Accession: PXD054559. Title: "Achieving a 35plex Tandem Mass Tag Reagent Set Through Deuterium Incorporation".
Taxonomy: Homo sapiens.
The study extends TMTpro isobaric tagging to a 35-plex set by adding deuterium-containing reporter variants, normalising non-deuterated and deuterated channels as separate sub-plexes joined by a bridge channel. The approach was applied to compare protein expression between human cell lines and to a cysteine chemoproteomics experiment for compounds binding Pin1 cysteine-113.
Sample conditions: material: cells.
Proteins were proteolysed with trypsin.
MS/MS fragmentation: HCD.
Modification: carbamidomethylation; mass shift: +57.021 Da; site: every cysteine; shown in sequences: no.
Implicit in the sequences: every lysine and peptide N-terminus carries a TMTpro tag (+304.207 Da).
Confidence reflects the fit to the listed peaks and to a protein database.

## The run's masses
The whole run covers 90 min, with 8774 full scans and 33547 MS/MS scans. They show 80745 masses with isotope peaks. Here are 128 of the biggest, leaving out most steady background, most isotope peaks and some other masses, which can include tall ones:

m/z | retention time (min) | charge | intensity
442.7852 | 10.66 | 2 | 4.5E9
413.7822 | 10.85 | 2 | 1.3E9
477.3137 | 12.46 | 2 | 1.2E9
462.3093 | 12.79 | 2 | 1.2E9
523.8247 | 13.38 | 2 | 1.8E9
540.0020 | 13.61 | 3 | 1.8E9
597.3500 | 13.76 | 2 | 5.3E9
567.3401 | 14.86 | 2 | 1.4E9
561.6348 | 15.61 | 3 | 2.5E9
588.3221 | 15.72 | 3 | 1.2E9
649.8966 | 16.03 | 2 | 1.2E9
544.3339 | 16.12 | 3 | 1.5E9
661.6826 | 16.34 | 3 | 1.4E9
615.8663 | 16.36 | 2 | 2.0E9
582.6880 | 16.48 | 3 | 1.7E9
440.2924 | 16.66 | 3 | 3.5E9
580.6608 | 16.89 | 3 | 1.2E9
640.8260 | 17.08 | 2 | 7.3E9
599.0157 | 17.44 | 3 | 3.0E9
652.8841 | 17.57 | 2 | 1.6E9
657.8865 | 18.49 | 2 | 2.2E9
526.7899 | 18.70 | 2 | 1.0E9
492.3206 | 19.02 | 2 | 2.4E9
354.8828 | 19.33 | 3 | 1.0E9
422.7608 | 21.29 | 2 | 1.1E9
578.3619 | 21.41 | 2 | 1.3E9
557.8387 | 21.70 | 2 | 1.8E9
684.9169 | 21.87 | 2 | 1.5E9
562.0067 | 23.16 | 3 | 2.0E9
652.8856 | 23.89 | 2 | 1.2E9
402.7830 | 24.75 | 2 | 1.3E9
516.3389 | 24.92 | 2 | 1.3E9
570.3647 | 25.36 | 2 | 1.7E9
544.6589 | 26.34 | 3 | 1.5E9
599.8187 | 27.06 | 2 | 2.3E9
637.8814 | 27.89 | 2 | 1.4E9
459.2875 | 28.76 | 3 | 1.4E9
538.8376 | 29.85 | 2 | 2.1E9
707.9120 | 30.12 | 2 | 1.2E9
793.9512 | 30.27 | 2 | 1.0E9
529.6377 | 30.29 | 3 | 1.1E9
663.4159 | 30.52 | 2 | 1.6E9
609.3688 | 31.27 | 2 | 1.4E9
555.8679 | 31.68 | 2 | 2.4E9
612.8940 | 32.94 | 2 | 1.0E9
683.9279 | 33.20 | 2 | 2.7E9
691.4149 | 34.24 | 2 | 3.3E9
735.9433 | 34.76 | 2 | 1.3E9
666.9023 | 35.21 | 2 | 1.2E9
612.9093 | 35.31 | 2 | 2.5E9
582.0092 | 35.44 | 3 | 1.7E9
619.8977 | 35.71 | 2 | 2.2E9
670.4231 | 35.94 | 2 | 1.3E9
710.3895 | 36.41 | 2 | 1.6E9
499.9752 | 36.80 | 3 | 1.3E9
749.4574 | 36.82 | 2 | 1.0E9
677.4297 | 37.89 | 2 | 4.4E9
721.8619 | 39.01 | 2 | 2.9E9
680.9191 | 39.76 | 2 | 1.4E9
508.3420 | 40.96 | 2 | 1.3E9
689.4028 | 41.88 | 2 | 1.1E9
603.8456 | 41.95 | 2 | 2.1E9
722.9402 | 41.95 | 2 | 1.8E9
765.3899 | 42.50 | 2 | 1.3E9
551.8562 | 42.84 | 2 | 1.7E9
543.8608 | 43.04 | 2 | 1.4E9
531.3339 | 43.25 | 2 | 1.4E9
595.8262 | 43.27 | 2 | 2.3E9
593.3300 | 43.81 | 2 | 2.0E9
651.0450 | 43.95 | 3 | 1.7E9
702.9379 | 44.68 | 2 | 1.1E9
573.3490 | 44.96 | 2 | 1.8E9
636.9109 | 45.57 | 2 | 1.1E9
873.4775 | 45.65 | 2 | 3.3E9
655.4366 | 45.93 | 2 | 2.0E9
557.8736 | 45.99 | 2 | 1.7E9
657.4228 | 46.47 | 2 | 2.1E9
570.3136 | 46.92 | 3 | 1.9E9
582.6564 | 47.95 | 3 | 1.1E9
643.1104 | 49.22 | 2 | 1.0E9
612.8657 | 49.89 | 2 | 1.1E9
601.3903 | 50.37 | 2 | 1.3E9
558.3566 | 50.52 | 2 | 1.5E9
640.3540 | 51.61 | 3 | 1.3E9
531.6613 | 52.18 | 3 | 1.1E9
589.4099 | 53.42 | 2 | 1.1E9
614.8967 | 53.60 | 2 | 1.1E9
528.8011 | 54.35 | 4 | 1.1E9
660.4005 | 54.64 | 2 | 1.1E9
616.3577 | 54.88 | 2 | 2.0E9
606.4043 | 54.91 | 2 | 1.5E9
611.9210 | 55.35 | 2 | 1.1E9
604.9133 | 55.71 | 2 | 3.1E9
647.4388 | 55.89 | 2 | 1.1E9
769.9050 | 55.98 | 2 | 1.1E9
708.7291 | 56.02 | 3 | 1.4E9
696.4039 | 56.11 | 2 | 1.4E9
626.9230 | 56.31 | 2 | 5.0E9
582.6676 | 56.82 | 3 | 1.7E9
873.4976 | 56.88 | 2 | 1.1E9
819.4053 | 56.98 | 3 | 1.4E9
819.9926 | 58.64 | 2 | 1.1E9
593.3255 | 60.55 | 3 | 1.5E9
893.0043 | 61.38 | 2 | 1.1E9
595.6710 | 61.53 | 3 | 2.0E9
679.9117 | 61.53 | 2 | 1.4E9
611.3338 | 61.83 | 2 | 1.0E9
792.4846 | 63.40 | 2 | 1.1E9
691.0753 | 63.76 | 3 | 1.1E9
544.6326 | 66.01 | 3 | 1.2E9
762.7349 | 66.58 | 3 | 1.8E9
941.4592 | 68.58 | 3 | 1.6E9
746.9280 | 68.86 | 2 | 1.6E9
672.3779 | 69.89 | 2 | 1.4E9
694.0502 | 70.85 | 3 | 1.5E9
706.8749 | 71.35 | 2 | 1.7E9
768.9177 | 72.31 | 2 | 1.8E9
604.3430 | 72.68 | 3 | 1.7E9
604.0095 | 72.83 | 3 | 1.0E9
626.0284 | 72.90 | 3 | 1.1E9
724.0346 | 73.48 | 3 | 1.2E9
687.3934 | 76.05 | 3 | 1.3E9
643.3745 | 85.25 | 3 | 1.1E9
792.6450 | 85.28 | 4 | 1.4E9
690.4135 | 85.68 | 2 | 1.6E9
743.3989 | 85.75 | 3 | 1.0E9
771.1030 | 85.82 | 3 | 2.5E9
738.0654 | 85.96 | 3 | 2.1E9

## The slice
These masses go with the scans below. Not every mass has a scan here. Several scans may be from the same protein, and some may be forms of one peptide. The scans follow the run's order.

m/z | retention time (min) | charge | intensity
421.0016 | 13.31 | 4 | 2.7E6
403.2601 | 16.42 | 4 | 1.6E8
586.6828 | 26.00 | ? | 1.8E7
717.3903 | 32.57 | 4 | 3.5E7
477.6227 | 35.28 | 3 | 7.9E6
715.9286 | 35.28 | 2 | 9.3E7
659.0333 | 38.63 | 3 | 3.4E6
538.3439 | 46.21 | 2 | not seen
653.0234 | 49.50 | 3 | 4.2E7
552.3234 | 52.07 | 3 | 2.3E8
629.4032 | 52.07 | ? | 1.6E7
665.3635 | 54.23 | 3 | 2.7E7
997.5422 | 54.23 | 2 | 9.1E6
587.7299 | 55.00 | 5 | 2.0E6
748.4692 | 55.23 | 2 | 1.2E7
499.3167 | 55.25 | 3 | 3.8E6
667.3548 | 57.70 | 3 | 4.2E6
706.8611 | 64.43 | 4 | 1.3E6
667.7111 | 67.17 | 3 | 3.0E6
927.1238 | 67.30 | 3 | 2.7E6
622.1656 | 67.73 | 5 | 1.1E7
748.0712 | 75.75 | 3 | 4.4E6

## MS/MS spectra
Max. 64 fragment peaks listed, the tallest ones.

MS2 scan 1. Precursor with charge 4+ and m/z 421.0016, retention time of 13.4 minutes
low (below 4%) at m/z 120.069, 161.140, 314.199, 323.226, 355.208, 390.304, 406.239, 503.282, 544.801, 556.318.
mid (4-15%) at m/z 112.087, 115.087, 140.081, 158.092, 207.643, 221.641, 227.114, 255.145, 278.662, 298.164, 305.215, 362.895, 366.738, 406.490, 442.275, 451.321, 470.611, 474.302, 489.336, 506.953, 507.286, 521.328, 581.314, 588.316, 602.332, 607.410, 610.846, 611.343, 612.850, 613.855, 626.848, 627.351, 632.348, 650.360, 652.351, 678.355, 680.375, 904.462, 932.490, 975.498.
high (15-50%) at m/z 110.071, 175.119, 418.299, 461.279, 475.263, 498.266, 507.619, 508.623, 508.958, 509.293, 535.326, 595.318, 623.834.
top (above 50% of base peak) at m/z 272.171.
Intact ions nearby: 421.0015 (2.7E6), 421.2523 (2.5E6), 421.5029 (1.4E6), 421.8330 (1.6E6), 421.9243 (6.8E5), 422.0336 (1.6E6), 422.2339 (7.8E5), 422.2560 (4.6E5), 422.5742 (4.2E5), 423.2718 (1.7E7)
Ions assigned: 175.119 y1; 272.171 y2; 498.266 y4; 595.318 y5; 298.164 y5^2; 475.263 y8^2; 632.348 y11^2; 418.299 b1; 489.336 b2; 366.738 b4^2; 362.895 b7^3; 470.611 b10^3; 158.092 y1-NH3; 255.145 y2-NH3; 932.490 y8-NH3; 544.801 y9-NH3^2; 588.316 y10-NH3^2; 623.834 y11-NH3^2; 535.326 b7-NH3^2; 390.304 a1; 355.208 int. RPT; 678.355 int. PTRPPE; 112.087 immonium R-NH3; 305.215 tag ion
Peptide call: LASRPTRPPEPR
How sure: 99%

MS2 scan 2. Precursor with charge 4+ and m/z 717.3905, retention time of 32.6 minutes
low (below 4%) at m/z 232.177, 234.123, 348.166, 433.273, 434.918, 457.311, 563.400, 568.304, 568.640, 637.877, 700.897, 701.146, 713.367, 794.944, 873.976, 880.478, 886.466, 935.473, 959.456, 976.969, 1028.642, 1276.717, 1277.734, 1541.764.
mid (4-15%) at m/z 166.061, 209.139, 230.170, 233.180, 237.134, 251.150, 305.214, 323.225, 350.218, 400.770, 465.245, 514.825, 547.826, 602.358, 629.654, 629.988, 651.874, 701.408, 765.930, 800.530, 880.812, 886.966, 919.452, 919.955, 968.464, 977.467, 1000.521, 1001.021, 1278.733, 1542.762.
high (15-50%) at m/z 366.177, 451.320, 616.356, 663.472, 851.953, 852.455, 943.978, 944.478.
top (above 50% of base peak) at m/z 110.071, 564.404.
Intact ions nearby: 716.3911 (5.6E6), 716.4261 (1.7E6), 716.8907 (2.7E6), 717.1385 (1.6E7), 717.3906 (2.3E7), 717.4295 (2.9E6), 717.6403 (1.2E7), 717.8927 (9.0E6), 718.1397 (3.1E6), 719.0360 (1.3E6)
Ions assigned: 451.320 y1; 564.404 y2; 663.472 y3; 457.311 y5^2; 616.356 y8^2; 651.874 y9^2; 434.918 y9^3; 433.273 b1; 251.150 int. HL; 350.218 int. HLV; 110.071 immonium H; 305.214 tag ion
Peptide call: QPQYEANVSELATCGHLVLK picked at isotope +1
How sure: 70%
Not ruled out: QPQYEAN(+0.98)VSELATCGHLVLK - 10%; none of these - 20%
Deamidation and a 13C precursor both add about 1 Da.

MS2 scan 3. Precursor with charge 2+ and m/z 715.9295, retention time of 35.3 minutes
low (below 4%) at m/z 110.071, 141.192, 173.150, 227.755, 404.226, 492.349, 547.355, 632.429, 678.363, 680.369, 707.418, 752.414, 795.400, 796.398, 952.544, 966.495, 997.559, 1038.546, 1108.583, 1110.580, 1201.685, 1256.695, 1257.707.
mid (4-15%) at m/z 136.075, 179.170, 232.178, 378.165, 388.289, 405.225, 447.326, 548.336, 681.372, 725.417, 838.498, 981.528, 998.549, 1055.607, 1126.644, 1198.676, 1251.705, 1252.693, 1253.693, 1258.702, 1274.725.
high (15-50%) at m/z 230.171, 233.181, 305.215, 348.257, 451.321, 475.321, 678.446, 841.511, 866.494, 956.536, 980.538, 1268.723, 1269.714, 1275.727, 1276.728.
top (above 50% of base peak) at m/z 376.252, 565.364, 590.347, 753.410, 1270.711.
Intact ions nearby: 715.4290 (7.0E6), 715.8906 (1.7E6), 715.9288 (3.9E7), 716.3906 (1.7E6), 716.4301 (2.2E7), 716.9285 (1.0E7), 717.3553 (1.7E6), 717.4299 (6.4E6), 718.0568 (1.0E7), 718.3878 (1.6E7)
Ions assigned: 451.321 y1; 565.364 y2; 678.446 y3; 841.511 y4; 956.536 y5; 1055.607 y6; 376.252 b1; 475.321 b2; 590.347 b3; 753.410 b4; 866.494 b5; 980.538 b6; 547.355 y2-H2O; 548.336 y2-NH3; 348.257 a1; 447.326 a2; 725.417 a4; 838.498 a5; 952.544 a6; 707.418 precursor-NH3^2; 378.165 int. VDY; 136.075 immonium Y; 305.215 tag ion
Peptide call: AVDYINK
How sure: 99%

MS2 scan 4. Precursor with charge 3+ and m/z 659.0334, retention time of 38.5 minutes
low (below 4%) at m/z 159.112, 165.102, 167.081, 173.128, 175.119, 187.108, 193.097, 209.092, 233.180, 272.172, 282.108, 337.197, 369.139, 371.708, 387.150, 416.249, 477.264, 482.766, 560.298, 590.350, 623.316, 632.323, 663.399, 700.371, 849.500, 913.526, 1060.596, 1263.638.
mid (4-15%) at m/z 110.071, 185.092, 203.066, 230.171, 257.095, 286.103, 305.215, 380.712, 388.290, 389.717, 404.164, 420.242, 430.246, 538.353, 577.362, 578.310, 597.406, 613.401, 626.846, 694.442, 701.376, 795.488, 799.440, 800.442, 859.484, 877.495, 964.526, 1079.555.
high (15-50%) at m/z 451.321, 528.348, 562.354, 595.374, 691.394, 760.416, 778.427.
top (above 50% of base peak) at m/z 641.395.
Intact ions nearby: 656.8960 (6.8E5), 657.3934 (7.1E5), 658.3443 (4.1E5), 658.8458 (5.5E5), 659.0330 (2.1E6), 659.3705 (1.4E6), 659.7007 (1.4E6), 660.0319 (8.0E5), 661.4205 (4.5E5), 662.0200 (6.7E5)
Ions assigned: 451.321 y1; 538.353 y2; 595.374 y3; 694.442 y4; 795.488 y5; 420.242 b1; 477.264 b2; 578.310 b3; 691.394 b4; 778.427 b5; 877.495 b6; 964.526 b7; 1079.555 b8; 577.362 y3-H2O; 560.298 b3-H2O; 760.416 b5-H2O; 859.484 b6-H2O; 1263.638 b10-H2O; 663.399 a4; 849.500 a6; 159.112 int. SV-CO; 187.108 int. SV; 203.066 int. SD; 305.215 tag ion
Peptide call: N(+0.98)GTLSVSDTTVGSK
How sure: 99%

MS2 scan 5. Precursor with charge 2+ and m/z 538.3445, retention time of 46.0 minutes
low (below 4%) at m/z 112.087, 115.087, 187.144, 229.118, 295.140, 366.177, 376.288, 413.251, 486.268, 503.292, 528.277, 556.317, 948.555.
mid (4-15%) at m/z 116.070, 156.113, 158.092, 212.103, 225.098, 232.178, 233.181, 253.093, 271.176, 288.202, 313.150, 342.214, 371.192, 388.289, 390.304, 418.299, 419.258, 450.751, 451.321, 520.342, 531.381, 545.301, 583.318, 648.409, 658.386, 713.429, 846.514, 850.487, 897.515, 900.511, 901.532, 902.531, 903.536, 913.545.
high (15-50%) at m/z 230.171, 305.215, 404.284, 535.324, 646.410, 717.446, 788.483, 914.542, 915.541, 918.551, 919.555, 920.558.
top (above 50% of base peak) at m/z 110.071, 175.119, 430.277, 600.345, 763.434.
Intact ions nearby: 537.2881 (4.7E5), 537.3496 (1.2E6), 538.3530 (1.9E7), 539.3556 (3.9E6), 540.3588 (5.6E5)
Ions assigned: 175.119 y1; 288.202 y2; 430.277 y4; 545.301 y5; 658.386 y6; 418.299 b1; 531.381 b2; 646.410 b3; 717.446 b4; 788.483 b5; 158.092 y1-NH3; 271.176 y2-NH3; 342.214 y3-NH3; 413.251 y4-NH3; 528.277 y5-NH3; 390.304 a1; 371.192 int. IDAA; 112.087 immonium R-NH3; 305.215 tag ion
Peptide call: IIDAALR
How sure: 99%

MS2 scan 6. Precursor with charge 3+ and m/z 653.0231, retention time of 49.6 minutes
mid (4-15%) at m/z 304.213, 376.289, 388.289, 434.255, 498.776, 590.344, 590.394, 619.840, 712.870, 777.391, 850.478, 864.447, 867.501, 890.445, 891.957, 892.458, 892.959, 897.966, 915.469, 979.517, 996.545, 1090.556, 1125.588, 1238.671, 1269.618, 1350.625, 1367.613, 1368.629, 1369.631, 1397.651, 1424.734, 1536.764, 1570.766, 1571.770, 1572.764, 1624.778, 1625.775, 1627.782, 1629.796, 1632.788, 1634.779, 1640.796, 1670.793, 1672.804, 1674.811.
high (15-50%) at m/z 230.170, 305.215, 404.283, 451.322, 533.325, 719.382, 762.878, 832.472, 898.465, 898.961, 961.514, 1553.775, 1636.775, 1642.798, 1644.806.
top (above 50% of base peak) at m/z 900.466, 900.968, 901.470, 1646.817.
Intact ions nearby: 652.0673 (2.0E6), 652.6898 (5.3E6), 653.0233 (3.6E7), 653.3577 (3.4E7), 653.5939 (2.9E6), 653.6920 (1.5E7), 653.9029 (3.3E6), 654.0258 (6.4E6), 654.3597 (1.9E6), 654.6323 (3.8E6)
Ions assigned: 451.322 y1; 304.213 y2^2; 867.501 y4; 434.255 y4^2; 996.545 y5; 498.776 y5^2; 1125.588 y6; 1238.671 y7; 619.840 y7^2; 1424.734 y9; 712.870 y9^2; 1553.775 y10; 777.391 y10^2; 404.283 b1; 533.325 b2; 590.344 b3; 719.382 b4; 832.472 b5; 961.514 b6; 1090.556 b7; 590.394 y2-NH3; 850.478 y4-NH3; 979.517 y5-NH3; 376.289 a1; 305.215 tag ion
Peptide call: VEGELEEMERK
How sure: 99%

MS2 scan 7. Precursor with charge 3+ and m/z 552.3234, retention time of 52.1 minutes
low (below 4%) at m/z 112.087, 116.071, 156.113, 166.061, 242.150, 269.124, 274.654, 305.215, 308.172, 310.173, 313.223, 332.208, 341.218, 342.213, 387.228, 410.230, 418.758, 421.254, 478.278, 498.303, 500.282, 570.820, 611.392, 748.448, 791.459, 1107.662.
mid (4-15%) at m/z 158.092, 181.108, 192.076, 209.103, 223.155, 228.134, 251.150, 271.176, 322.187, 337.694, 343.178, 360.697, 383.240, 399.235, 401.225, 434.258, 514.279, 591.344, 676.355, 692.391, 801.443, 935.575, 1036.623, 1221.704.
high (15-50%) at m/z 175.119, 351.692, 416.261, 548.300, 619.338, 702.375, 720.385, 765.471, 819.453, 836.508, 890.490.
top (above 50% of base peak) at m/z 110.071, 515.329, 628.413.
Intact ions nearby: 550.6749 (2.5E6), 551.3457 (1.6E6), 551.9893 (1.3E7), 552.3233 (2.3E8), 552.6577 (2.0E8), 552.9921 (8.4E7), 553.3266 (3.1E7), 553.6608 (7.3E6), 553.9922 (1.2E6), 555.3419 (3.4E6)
Ions assigned: 175.119 y1; 416.261 y4; 515.329 y5; 628.413 y6; 765.471 y7; 383.240 y7^2; 836.508 y8; 418.758 y8^2; 935.575 y9; 1036.623 y10; 1107.662 y11; 1221.704 y12; 434.258 b1; 548.300 b2; 619.338 b3; 720.385 b4; 819.453 b5; 890.490 b6; 514.279 b7^2; 570.820 b8^2; 158.092 y1-NH3; 271.176 y2-NH3; 342.213 y3-NH3; 399.235 y4-NH3; 498.303 y5-NH3; 611.392 y6-NH3; 748.448 y7-NH3; 702.375 b4-H2O; 801.443 b5-H2O; 591.344 a3; 692.391 a4; 791.459 a5; 181.108 int. AH-CO; 209.103 int. AH; 223.155 int. HL-CO; 228.134 int. VGA; 242.150 int. GAL; 251.150 int. HL; 308.172 int. VAH; 322.187 int. AHL; 341.218 int. LVGA; 421.254 int. VAHL; 110.071 immonium H; 112.087 immonium R-NH3; 305.215 tag ion
Peptide call: ENATVAHLVGALR
How sure: 99%

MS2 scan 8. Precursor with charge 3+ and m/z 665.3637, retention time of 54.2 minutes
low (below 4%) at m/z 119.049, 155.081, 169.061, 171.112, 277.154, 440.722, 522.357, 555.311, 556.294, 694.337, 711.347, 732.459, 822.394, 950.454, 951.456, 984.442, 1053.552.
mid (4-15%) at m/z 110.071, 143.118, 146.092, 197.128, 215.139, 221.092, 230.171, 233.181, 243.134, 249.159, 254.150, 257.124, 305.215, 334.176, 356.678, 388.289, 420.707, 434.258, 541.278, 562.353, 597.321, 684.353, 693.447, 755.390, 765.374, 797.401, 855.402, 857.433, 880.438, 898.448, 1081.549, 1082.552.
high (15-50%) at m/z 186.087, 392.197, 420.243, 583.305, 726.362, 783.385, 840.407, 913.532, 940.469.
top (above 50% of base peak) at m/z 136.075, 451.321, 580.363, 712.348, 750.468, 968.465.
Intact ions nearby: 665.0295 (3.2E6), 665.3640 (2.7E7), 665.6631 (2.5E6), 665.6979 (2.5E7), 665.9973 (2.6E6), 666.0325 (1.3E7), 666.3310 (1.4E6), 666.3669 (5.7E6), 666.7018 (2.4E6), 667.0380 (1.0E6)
Ions assigned: 451.321 y1; 580.363 y2; 693.447 y3; 750.468 y4; 913.532 y5; 420.243 b1; 583.305 b2; 712.348 b3; 783.385 b4; 840.407 b5; 968.465 b6; 1081.549 b7; 562.353 y2-H2O; 732.459 y4-H2O; 694.337 b3-H2O; 765.374 b4-H2O; 822.394 b5-H2O; 950.454 b6-H2O; 555.311 a2; 684.353 a3; 755.390 a4; 940.469 a6; 1053.552 a7; 143.118 int. GL-CO; 171.112 int. GL; 186.087 int. GQ; 215.139 int. LE-CO; 221.092 int. YG; 243.134 int. LE; 249.159 int. LY-CO; 257.124 int. AGQ; 277.154 int. LY; 334.176 int. LYG; 136.075 immonium Y; 305.215 tag ion; 951.456 b6-H2O 13C; 1082.552 b7 13C
Peptide call: DYEAGQLYGLEK
How sure: 99%

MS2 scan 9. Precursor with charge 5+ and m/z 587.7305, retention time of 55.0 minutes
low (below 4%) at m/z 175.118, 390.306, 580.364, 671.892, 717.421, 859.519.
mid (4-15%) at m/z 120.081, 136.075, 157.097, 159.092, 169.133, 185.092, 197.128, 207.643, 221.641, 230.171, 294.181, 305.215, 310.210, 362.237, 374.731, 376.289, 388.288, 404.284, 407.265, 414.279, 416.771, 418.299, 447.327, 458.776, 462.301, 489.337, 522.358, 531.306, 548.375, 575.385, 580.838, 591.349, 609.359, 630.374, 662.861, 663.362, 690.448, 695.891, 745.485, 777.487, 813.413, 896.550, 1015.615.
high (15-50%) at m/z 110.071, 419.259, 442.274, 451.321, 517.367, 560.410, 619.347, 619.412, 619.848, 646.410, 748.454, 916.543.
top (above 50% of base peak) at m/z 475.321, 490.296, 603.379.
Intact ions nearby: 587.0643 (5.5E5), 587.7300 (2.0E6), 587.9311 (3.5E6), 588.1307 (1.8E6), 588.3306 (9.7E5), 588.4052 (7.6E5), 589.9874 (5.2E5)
Ions assigned: 451.321 y1; 522.358 y2; 619.412 y3; 310.210 y3^2; 690.448 y4; 777.487 y5; 619.347 y9^2; 662.861 y10^2; 419.259 b1; 490.296 b2; 603.379 b3; 896.550 b6; 462.301 a2; 575.385 a3; 294.181 int. PPV; 407.265 int. LPPV; 609.359 int. PPVLTT; 110.071 immonium H; 305.215 tag ion; 619.848 y9^2 13C; 663.362 y10^2 13C
Peptide call: NALPPVLTTVN(+0.98)GQSPPEHSAPAK
How sure: 80%
Not ruled out: none of these - 20%

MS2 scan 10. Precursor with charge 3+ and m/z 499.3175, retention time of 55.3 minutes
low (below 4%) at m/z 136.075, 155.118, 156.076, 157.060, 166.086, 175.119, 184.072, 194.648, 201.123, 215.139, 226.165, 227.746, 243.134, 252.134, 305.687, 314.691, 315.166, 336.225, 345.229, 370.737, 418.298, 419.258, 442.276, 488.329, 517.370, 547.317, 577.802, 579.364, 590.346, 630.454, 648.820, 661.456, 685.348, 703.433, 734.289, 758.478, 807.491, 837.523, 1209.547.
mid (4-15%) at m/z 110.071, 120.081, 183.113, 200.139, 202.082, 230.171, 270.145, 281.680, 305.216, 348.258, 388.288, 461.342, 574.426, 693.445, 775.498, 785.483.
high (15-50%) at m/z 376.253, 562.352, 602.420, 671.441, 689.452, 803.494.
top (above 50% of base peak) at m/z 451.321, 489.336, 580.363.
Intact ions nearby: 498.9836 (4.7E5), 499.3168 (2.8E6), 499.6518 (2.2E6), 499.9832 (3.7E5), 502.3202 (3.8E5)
Ions assigned: 451.321 y1; 226.165 y1^2; 580.363 y2; 693.445 y3; 807.491 y4; 376.253 b1; 489.336 b2; 602.420 b3; 689.452 b4; 803.494 b5; 562.352 y2-H2O; 281.680 y2-H2O^2; 671.441 b4-H2O; 785.483 b5-H2O; 348.258 a1; 461.342 a2; 574.426 a3; 661.456 a4; 775.498 a5; 183.113 int. LS-H2O; 184.072 int. SN-H2O; 201.123 int. LS; 202.082 int. SN; 215.139 int. IE-CO; 243.134 int. IE; 315.166 int. LSN; 305.216 tag ion
Peptide call: ALLSNIEK
How sure: 99%

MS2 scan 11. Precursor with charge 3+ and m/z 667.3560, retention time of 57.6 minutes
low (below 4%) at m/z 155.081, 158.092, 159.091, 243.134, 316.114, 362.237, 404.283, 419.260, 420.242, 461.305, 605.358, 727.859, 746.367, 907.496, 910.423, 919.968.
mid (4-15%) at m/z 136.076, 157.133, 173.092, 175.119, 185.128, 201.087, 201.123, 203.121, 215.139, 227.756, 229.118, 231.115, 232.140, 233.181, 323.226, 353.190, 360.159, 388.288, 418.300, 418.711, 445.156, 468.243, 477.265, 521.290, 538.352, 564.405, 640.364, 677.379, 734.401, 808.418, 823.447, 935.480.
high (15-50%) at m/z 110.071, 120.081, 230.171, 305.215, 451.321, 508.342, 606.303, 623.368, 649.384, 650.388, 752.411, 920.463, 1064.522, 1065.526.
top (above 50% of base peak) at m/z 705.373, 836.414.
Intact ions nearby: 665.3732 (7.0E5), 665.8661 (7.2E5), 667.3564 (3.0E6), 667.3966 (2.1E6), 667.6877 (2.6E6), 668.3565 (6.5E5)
Ions assigned: 451.321 y1; 508.342 y2; 623.368 y3; 752.411 y4; 823.447 y5; 362.237 b1; 477.265 b2; 606.303 b3; 705.373 b4; 836.414 b5; 935.480 b6; 1064.522 b7; 605.358 y3-H2O; 734.401 y4-H2O; 677.379 a4; 808.418 a5; 157.133 int. LA-CO; 173.092 int. AE-CO; 185.128 int. LA; 201.087 int. AE; 201.123 int. EV-CO; 203.121 int. VM-CO; 215.139 int. EL-CO; 229.118 int. EV; 231.115 int. VM; 243.134 int. EL; 316.114 int. AEN(+0.98); 360.159 int. EVM; 305.215 tag ion; 1065.526 b7 13C
Peptide call: GDEVMVELAEN(+0.98)GK
How sure: 99%

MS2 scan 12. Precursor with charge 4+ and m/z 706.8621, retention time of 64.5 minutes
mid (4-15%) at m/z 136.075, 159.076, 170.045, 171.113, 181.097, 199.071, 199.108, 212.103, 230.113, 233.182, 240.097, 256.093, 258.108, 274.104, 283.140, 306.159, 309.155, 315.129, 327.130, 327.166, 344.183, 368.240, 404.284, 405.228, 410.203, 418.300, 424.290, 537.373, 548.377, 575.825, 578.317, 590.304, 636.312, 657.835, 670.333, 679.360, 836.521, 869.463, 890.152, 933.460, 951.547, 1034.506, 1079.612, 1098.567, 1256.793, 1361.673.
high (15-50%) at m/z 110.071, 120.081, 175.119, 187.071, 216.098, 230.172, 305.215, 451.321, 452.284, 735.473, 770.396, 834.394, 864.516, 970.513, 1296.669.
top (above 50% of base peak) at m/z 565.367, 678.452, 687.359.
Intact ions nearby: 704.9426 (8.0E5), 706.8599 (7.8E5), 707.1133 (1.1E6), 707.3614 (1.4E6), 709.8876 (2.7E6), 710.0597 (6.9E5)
Ions assigned: 175.119 y1; 306.159 y2; 405.228 y3; 590.304 y5; 687.359 y6; 344.183 y6^2; 834.394 y7; 933.460 y8; 1034.506 y9; 452.284 b1; 565.367 b2; 678.452 b3; 735.473 b4; 864.516 b5; 951.547 b6; 1079.612 b7; 670.333 y6-NH3; 770.396 y7-CH4SO; 869.463 y8-CH4SO; 970.513 y9-CH4SO; 1098.567 y10-CH4SO; 1296.669 y12-CH4SO; 424.290 a1; 537.373 a2; 836.521 a5; 159.076 int. GE-CO; 171.113 int. IG; 181.097 int. PT-H2O; 187.071 int. GE; 199.108 int. PT; 212.103 int. TQ-H2O; 216.098 int. SQ; 230.113 int. TQ; 240.097 int. EQ-H2O; 256.093 int. GES-H2O; 258.108 int. EQ; 274.104 int. GES; 283.140 int. PGQ; 309.155 int. QPT-H2O; 315.129 int. GEQ; 327.166 int. QPT; 120.081 immonium F; 305.215 tag ion
Peptide call: FIIGESQAGEQPTQTVM(+15.99)PGQVMR
How sure: 99%

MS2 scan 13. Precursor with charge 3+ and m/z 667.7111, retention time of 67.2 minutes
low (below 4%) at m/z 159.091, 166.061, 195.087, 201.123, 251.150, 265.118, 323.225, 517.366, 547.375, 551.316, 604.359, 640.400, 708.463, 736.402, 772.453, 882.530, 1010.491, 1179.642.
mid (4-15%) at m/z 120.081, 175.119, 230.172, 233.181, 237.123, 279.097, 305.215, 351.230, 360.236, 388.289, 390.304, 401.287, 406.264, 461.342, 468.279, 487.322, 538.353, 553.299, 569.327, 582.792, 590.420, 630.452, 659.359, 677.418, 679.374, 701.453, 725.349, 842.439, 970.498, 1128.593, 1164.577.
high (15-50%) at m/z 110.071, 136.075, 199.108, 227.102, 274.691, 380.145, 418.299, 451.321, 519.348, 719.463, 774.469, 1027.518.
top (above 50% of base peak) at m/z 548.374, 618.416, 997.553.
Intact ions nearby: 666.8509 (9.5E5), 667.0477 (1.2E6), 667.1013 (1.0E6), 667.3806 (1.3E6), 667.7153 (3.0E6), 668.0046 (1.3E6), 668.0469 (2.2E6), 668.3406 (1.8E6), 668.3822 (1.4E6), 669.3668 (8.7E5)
Ions assigned: 451.321 y1; 548.374 y2; 274.691 y2^2; 677.418 y3; 774.469 y4; 406.264 b1; 519.348 b2; 618.416 b3; 719.463 b4; 882.530 b5; 997.553 b6; 1128.593 b7; 701.453 b4-H2O; 590.420 a3; 199.108 int. PE-CO; 201.123 int. VT; 227.102 int. PE; 237.123 int. TY-CO; 265.118 int. TY; 279.097 int. YD; 380.145 int. TYD; 136.075 immonium Y; 305.215 tag ion
Peptide call: TLVTYDMVPEPK
How sure: 99%

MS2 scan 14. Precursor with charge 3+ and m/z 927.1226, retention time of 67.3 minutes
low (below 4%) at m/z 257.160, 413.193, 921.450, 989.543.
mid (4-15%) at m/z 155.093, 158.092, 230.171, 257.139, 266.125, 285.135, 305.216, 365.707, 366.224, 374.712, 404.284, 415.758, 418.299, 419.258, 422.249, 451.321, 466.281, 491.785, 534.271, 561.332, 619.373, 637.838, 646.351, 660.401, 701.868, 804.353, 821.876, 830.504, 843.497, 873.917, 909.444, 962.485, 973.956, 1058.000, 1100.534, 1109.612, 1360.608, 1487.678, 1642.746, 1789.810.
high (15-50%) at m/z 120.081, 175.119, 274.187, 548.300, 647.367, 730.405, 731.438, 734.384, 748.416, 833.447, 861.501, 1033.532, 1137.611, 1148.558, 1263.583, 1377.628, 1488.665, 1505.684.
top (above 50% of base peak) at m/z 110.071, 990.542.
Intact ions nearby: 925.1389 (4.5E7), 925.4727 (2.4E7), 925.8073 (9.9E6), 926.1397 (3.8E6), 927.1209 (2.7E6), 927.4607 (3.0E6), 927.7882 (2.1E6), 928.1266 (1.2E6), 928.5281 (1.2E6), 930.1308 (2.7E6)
Ions assigned: 175.119 y1; 274.187 y2; 534.271 y4; 734.384 y6; 833.447 y7; 962.485 y8; 1033.532 y9; 1148.558 y10; 1263.583 y11; 1377.628 y12; 1505.684 y13; 1642.746 y14; 821.876 y14^2; 1789.810 y15; 419.258 b1; 548.300 b2; 647.367 b3; 748.416 b4; 861.501 b5; 990.542 b6; 1137.611 b7; 637.838 b8^2; 701.868 b9^2; 873.917 b12^2; 909.444 b13^2; 973.956 b14^2; 158.092 y1-NH3; 257.160 y2-NH3; 1360.608 y12-NH3; 1487.678 y13-H2O; 1488.665 y13-NH3; 730.405 b4-H2O; 843.497 b5-H2O; 1058.000 b16-H2O^2; 619.373 a3; 1109.612 a7; 921.450 precursor-NH3^3; 257.139 int. FH-CO; 266.125 int. HQ; 285.135 int. FH; 413.193 int. FHQ; 110.071 immonium H; 120.081 immonium F; 305.216 tag ion
Peptide call: NEVTLEFHQNDDAEVSLMEVR
How sure: 99%

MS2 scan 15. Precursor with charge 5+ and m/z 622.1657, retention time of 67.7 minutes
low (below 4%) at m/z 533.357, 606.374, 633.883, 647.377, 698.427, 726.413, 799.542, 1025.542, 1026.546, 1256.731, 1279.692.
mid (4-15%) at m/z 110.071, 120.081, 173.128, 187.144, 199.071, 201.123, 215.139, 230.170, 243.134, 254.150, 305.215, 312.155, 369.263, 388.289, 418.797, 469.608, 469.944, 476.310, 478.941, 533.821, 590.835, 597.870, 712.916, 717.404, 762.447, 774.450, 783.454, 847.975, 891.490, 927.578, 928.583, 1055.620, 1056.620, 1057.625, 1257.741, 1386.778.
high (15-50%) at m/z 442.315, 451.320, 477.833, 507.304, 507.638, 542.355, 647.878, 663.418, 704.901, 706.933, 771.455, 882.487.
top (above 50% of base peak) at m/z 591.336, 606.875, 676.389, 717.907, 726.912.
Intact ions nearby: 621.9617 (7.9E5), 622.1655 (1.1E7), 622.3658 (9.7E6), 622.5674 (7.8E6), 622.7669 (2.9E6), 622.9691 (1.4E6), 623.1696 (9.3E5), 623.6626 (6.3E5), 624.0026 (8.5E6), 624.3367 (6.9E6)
Ions assigned: 451.320 y1; 442.315 y2^2; 477.833 y3^2; 542.355 y4^2; 606.875 y5^2; 663.418 y6^2; 706.933 y7^2; 771.455 y8^2; 369.263 b1^2; 418.797 b2^2; 476.310 b3^2; 533.821 b4^2; 591.336 b5^2; 647.878 b6^2; 676.389 b7^2; 726.912 b8^2; 783.454 b9^2; 847.975 b10^2; 891.490 b11^2; 597.870 y5-H2O^2; 698.427 y7-NH3^2; 762.447 y8-H2O^2; 717.907 b8-H2O^2; 774.450 b9-H2O^2; 882.487 b11-H2O^2; 173.128 int. SL-CO; 187.144 int. TI-CO; 201.123 int. SL; 215.139 int. TI; 243.134 int. IE; 305.215 tag ion
Peptide call: KVDDDLGTIESLEEAKK
How sure: 99%

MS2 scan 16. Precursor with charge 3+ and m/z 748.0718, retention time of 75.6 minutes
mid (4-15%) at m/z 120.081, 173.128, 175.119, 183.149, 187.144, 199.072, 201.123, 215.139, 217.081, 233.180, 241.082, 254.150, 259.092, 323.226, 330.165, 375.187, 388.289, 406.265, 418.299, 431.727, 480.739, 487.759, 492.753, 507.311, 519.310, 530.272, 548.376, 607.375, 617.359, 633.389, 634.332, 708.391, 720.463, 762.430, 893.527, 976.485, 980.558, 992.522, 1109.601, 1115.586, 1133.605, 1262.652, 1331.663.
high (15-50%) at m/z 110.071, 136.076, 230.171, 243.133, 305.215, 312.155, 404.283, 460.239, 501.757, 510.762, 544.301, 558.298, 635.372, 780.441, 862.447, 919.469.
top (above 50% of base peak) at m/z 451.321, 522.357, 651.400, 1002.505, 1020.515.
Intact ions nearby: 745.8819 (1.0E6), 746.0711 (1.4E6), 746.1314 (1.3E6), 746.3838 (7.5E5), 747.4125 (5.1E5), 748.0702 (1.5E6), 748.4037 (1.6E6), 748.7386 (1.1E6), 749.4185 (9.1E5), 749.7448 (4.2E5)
Ions assigned: 451.321 y1; 522.357 y2; 651.400 y3; 780.441 y4; 893.527 y5; 980.558 y6; 1109.601 y7; 404.283 b1; 519.310 b2; 634.332 b3; 862.447 b5; 919.469 b6; 1020.515 b7; 1133.605 b8; 1262.652 b9; 633.389 y3-H2O; 762.430 y4-H2O; 1002.505 b7-H2O; 1115.586 b8-H2O; 1331.663 b10-H2O; 992.522 a7; 173.128 int. SL-CO; 187.144 int. TI-CO; 199.072 int. ES-H2O; 201.123 int. SL; 215.139 int. TI; 217.081 int. ES; 241.082 int. EE-H2O; 243.133 int. IE; 259.092 int. EE; 312.155 int. IES-H2O; 330.165 int. IES; 305.215 tag ion
Peptide call: VDDDLGTIESLEEAK
How sure: 99%

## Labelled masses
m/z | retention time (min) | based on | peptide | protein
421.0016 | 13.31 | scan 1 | LASRPTRPPEPR | LARP1
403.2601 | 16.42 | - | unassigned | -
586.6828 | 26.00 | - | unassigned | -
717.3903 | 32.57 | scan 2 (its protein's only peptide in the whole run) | QPQYEANVSELATCGHLVLK picked at isotope +1 (uncertain) | FAT2, if the peptide is right (rests on one peptide)
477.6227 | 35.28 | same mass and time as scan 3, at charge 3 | AVDYINK | AHSG of Bos taurus, a contaminant
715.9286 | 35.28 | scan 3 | AVDYINK | AHSG of Bos taurus, a contaminant
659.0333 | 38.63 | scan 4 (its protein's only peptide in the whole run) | N(+0.98)GTLSVSDTTVGSK | NOL10 (rests on one peptide)
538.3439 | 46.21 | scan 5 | IIDAALR | COX5A
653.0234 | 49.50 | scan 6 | VEGELEEMERK | MYH10
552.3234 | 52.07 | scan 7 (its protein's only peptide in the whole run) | ENATVAHLVGALR | FADD (rests on one peptide)
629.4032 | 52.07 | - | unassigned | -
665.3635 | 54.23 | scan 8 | DYEAGQLYGLEK | LARP1
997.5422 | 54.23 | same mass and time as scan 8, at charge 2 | DYEAGQLYGLEK | LARP1
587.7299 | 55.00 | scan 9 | NALPPVLTTVN(+0.98)GQSPPEHSAPAK (uncertain) | LARP1, if the peptide is right
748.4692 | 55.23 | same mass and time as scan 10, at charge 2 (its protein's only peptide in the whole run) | ALLSNIEK | PRTFDC1 (rests on one peptide)
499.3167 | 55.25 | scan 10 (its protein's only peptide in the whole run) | ALLSNIEK | PRTFDC1 (rests on one peptide)
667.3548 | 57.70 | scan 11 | GDEVMVELAEN(+0.98)GK | MYH10
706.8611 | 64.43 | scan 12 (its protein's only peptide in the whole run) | FIIGESQAGEQPTQTVM(+15.99)PGQVMR | GPHN (rests on one peptide)
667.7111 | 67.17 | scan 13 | TLVTYDMVPEPK | COX5A
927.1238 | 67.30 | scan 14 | NEVTLEFHQNDDAEVSLMEVR | SSRP1
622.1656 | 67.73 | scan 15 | KVDDDLGTIESLEEAKK | MYH10
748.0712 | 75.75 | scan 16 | VDDDLGTIESLEEAK | MYH10

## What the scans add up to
- Scans 1 and 8: 2 peptides of La-related protein 1 (LARP1, Q6PKG0). These scans cover residues 268-279 and 981-992 of its 1096 residues. Scan 9 may belong here too.
- Scans 5 and 13: 2 peptides of Cytochrome c oxidase subunit 5A, mitochondrial (COX5A, P20674). These scans cover residues 76-94 of its 150 residues.
- Scans 6, 11, 15 and 16: 4 peptides of Myosin-10 (MYH10, P35580). These scans cover residues 55-67, 871-881 and 1379-1395 of its 1976 residues.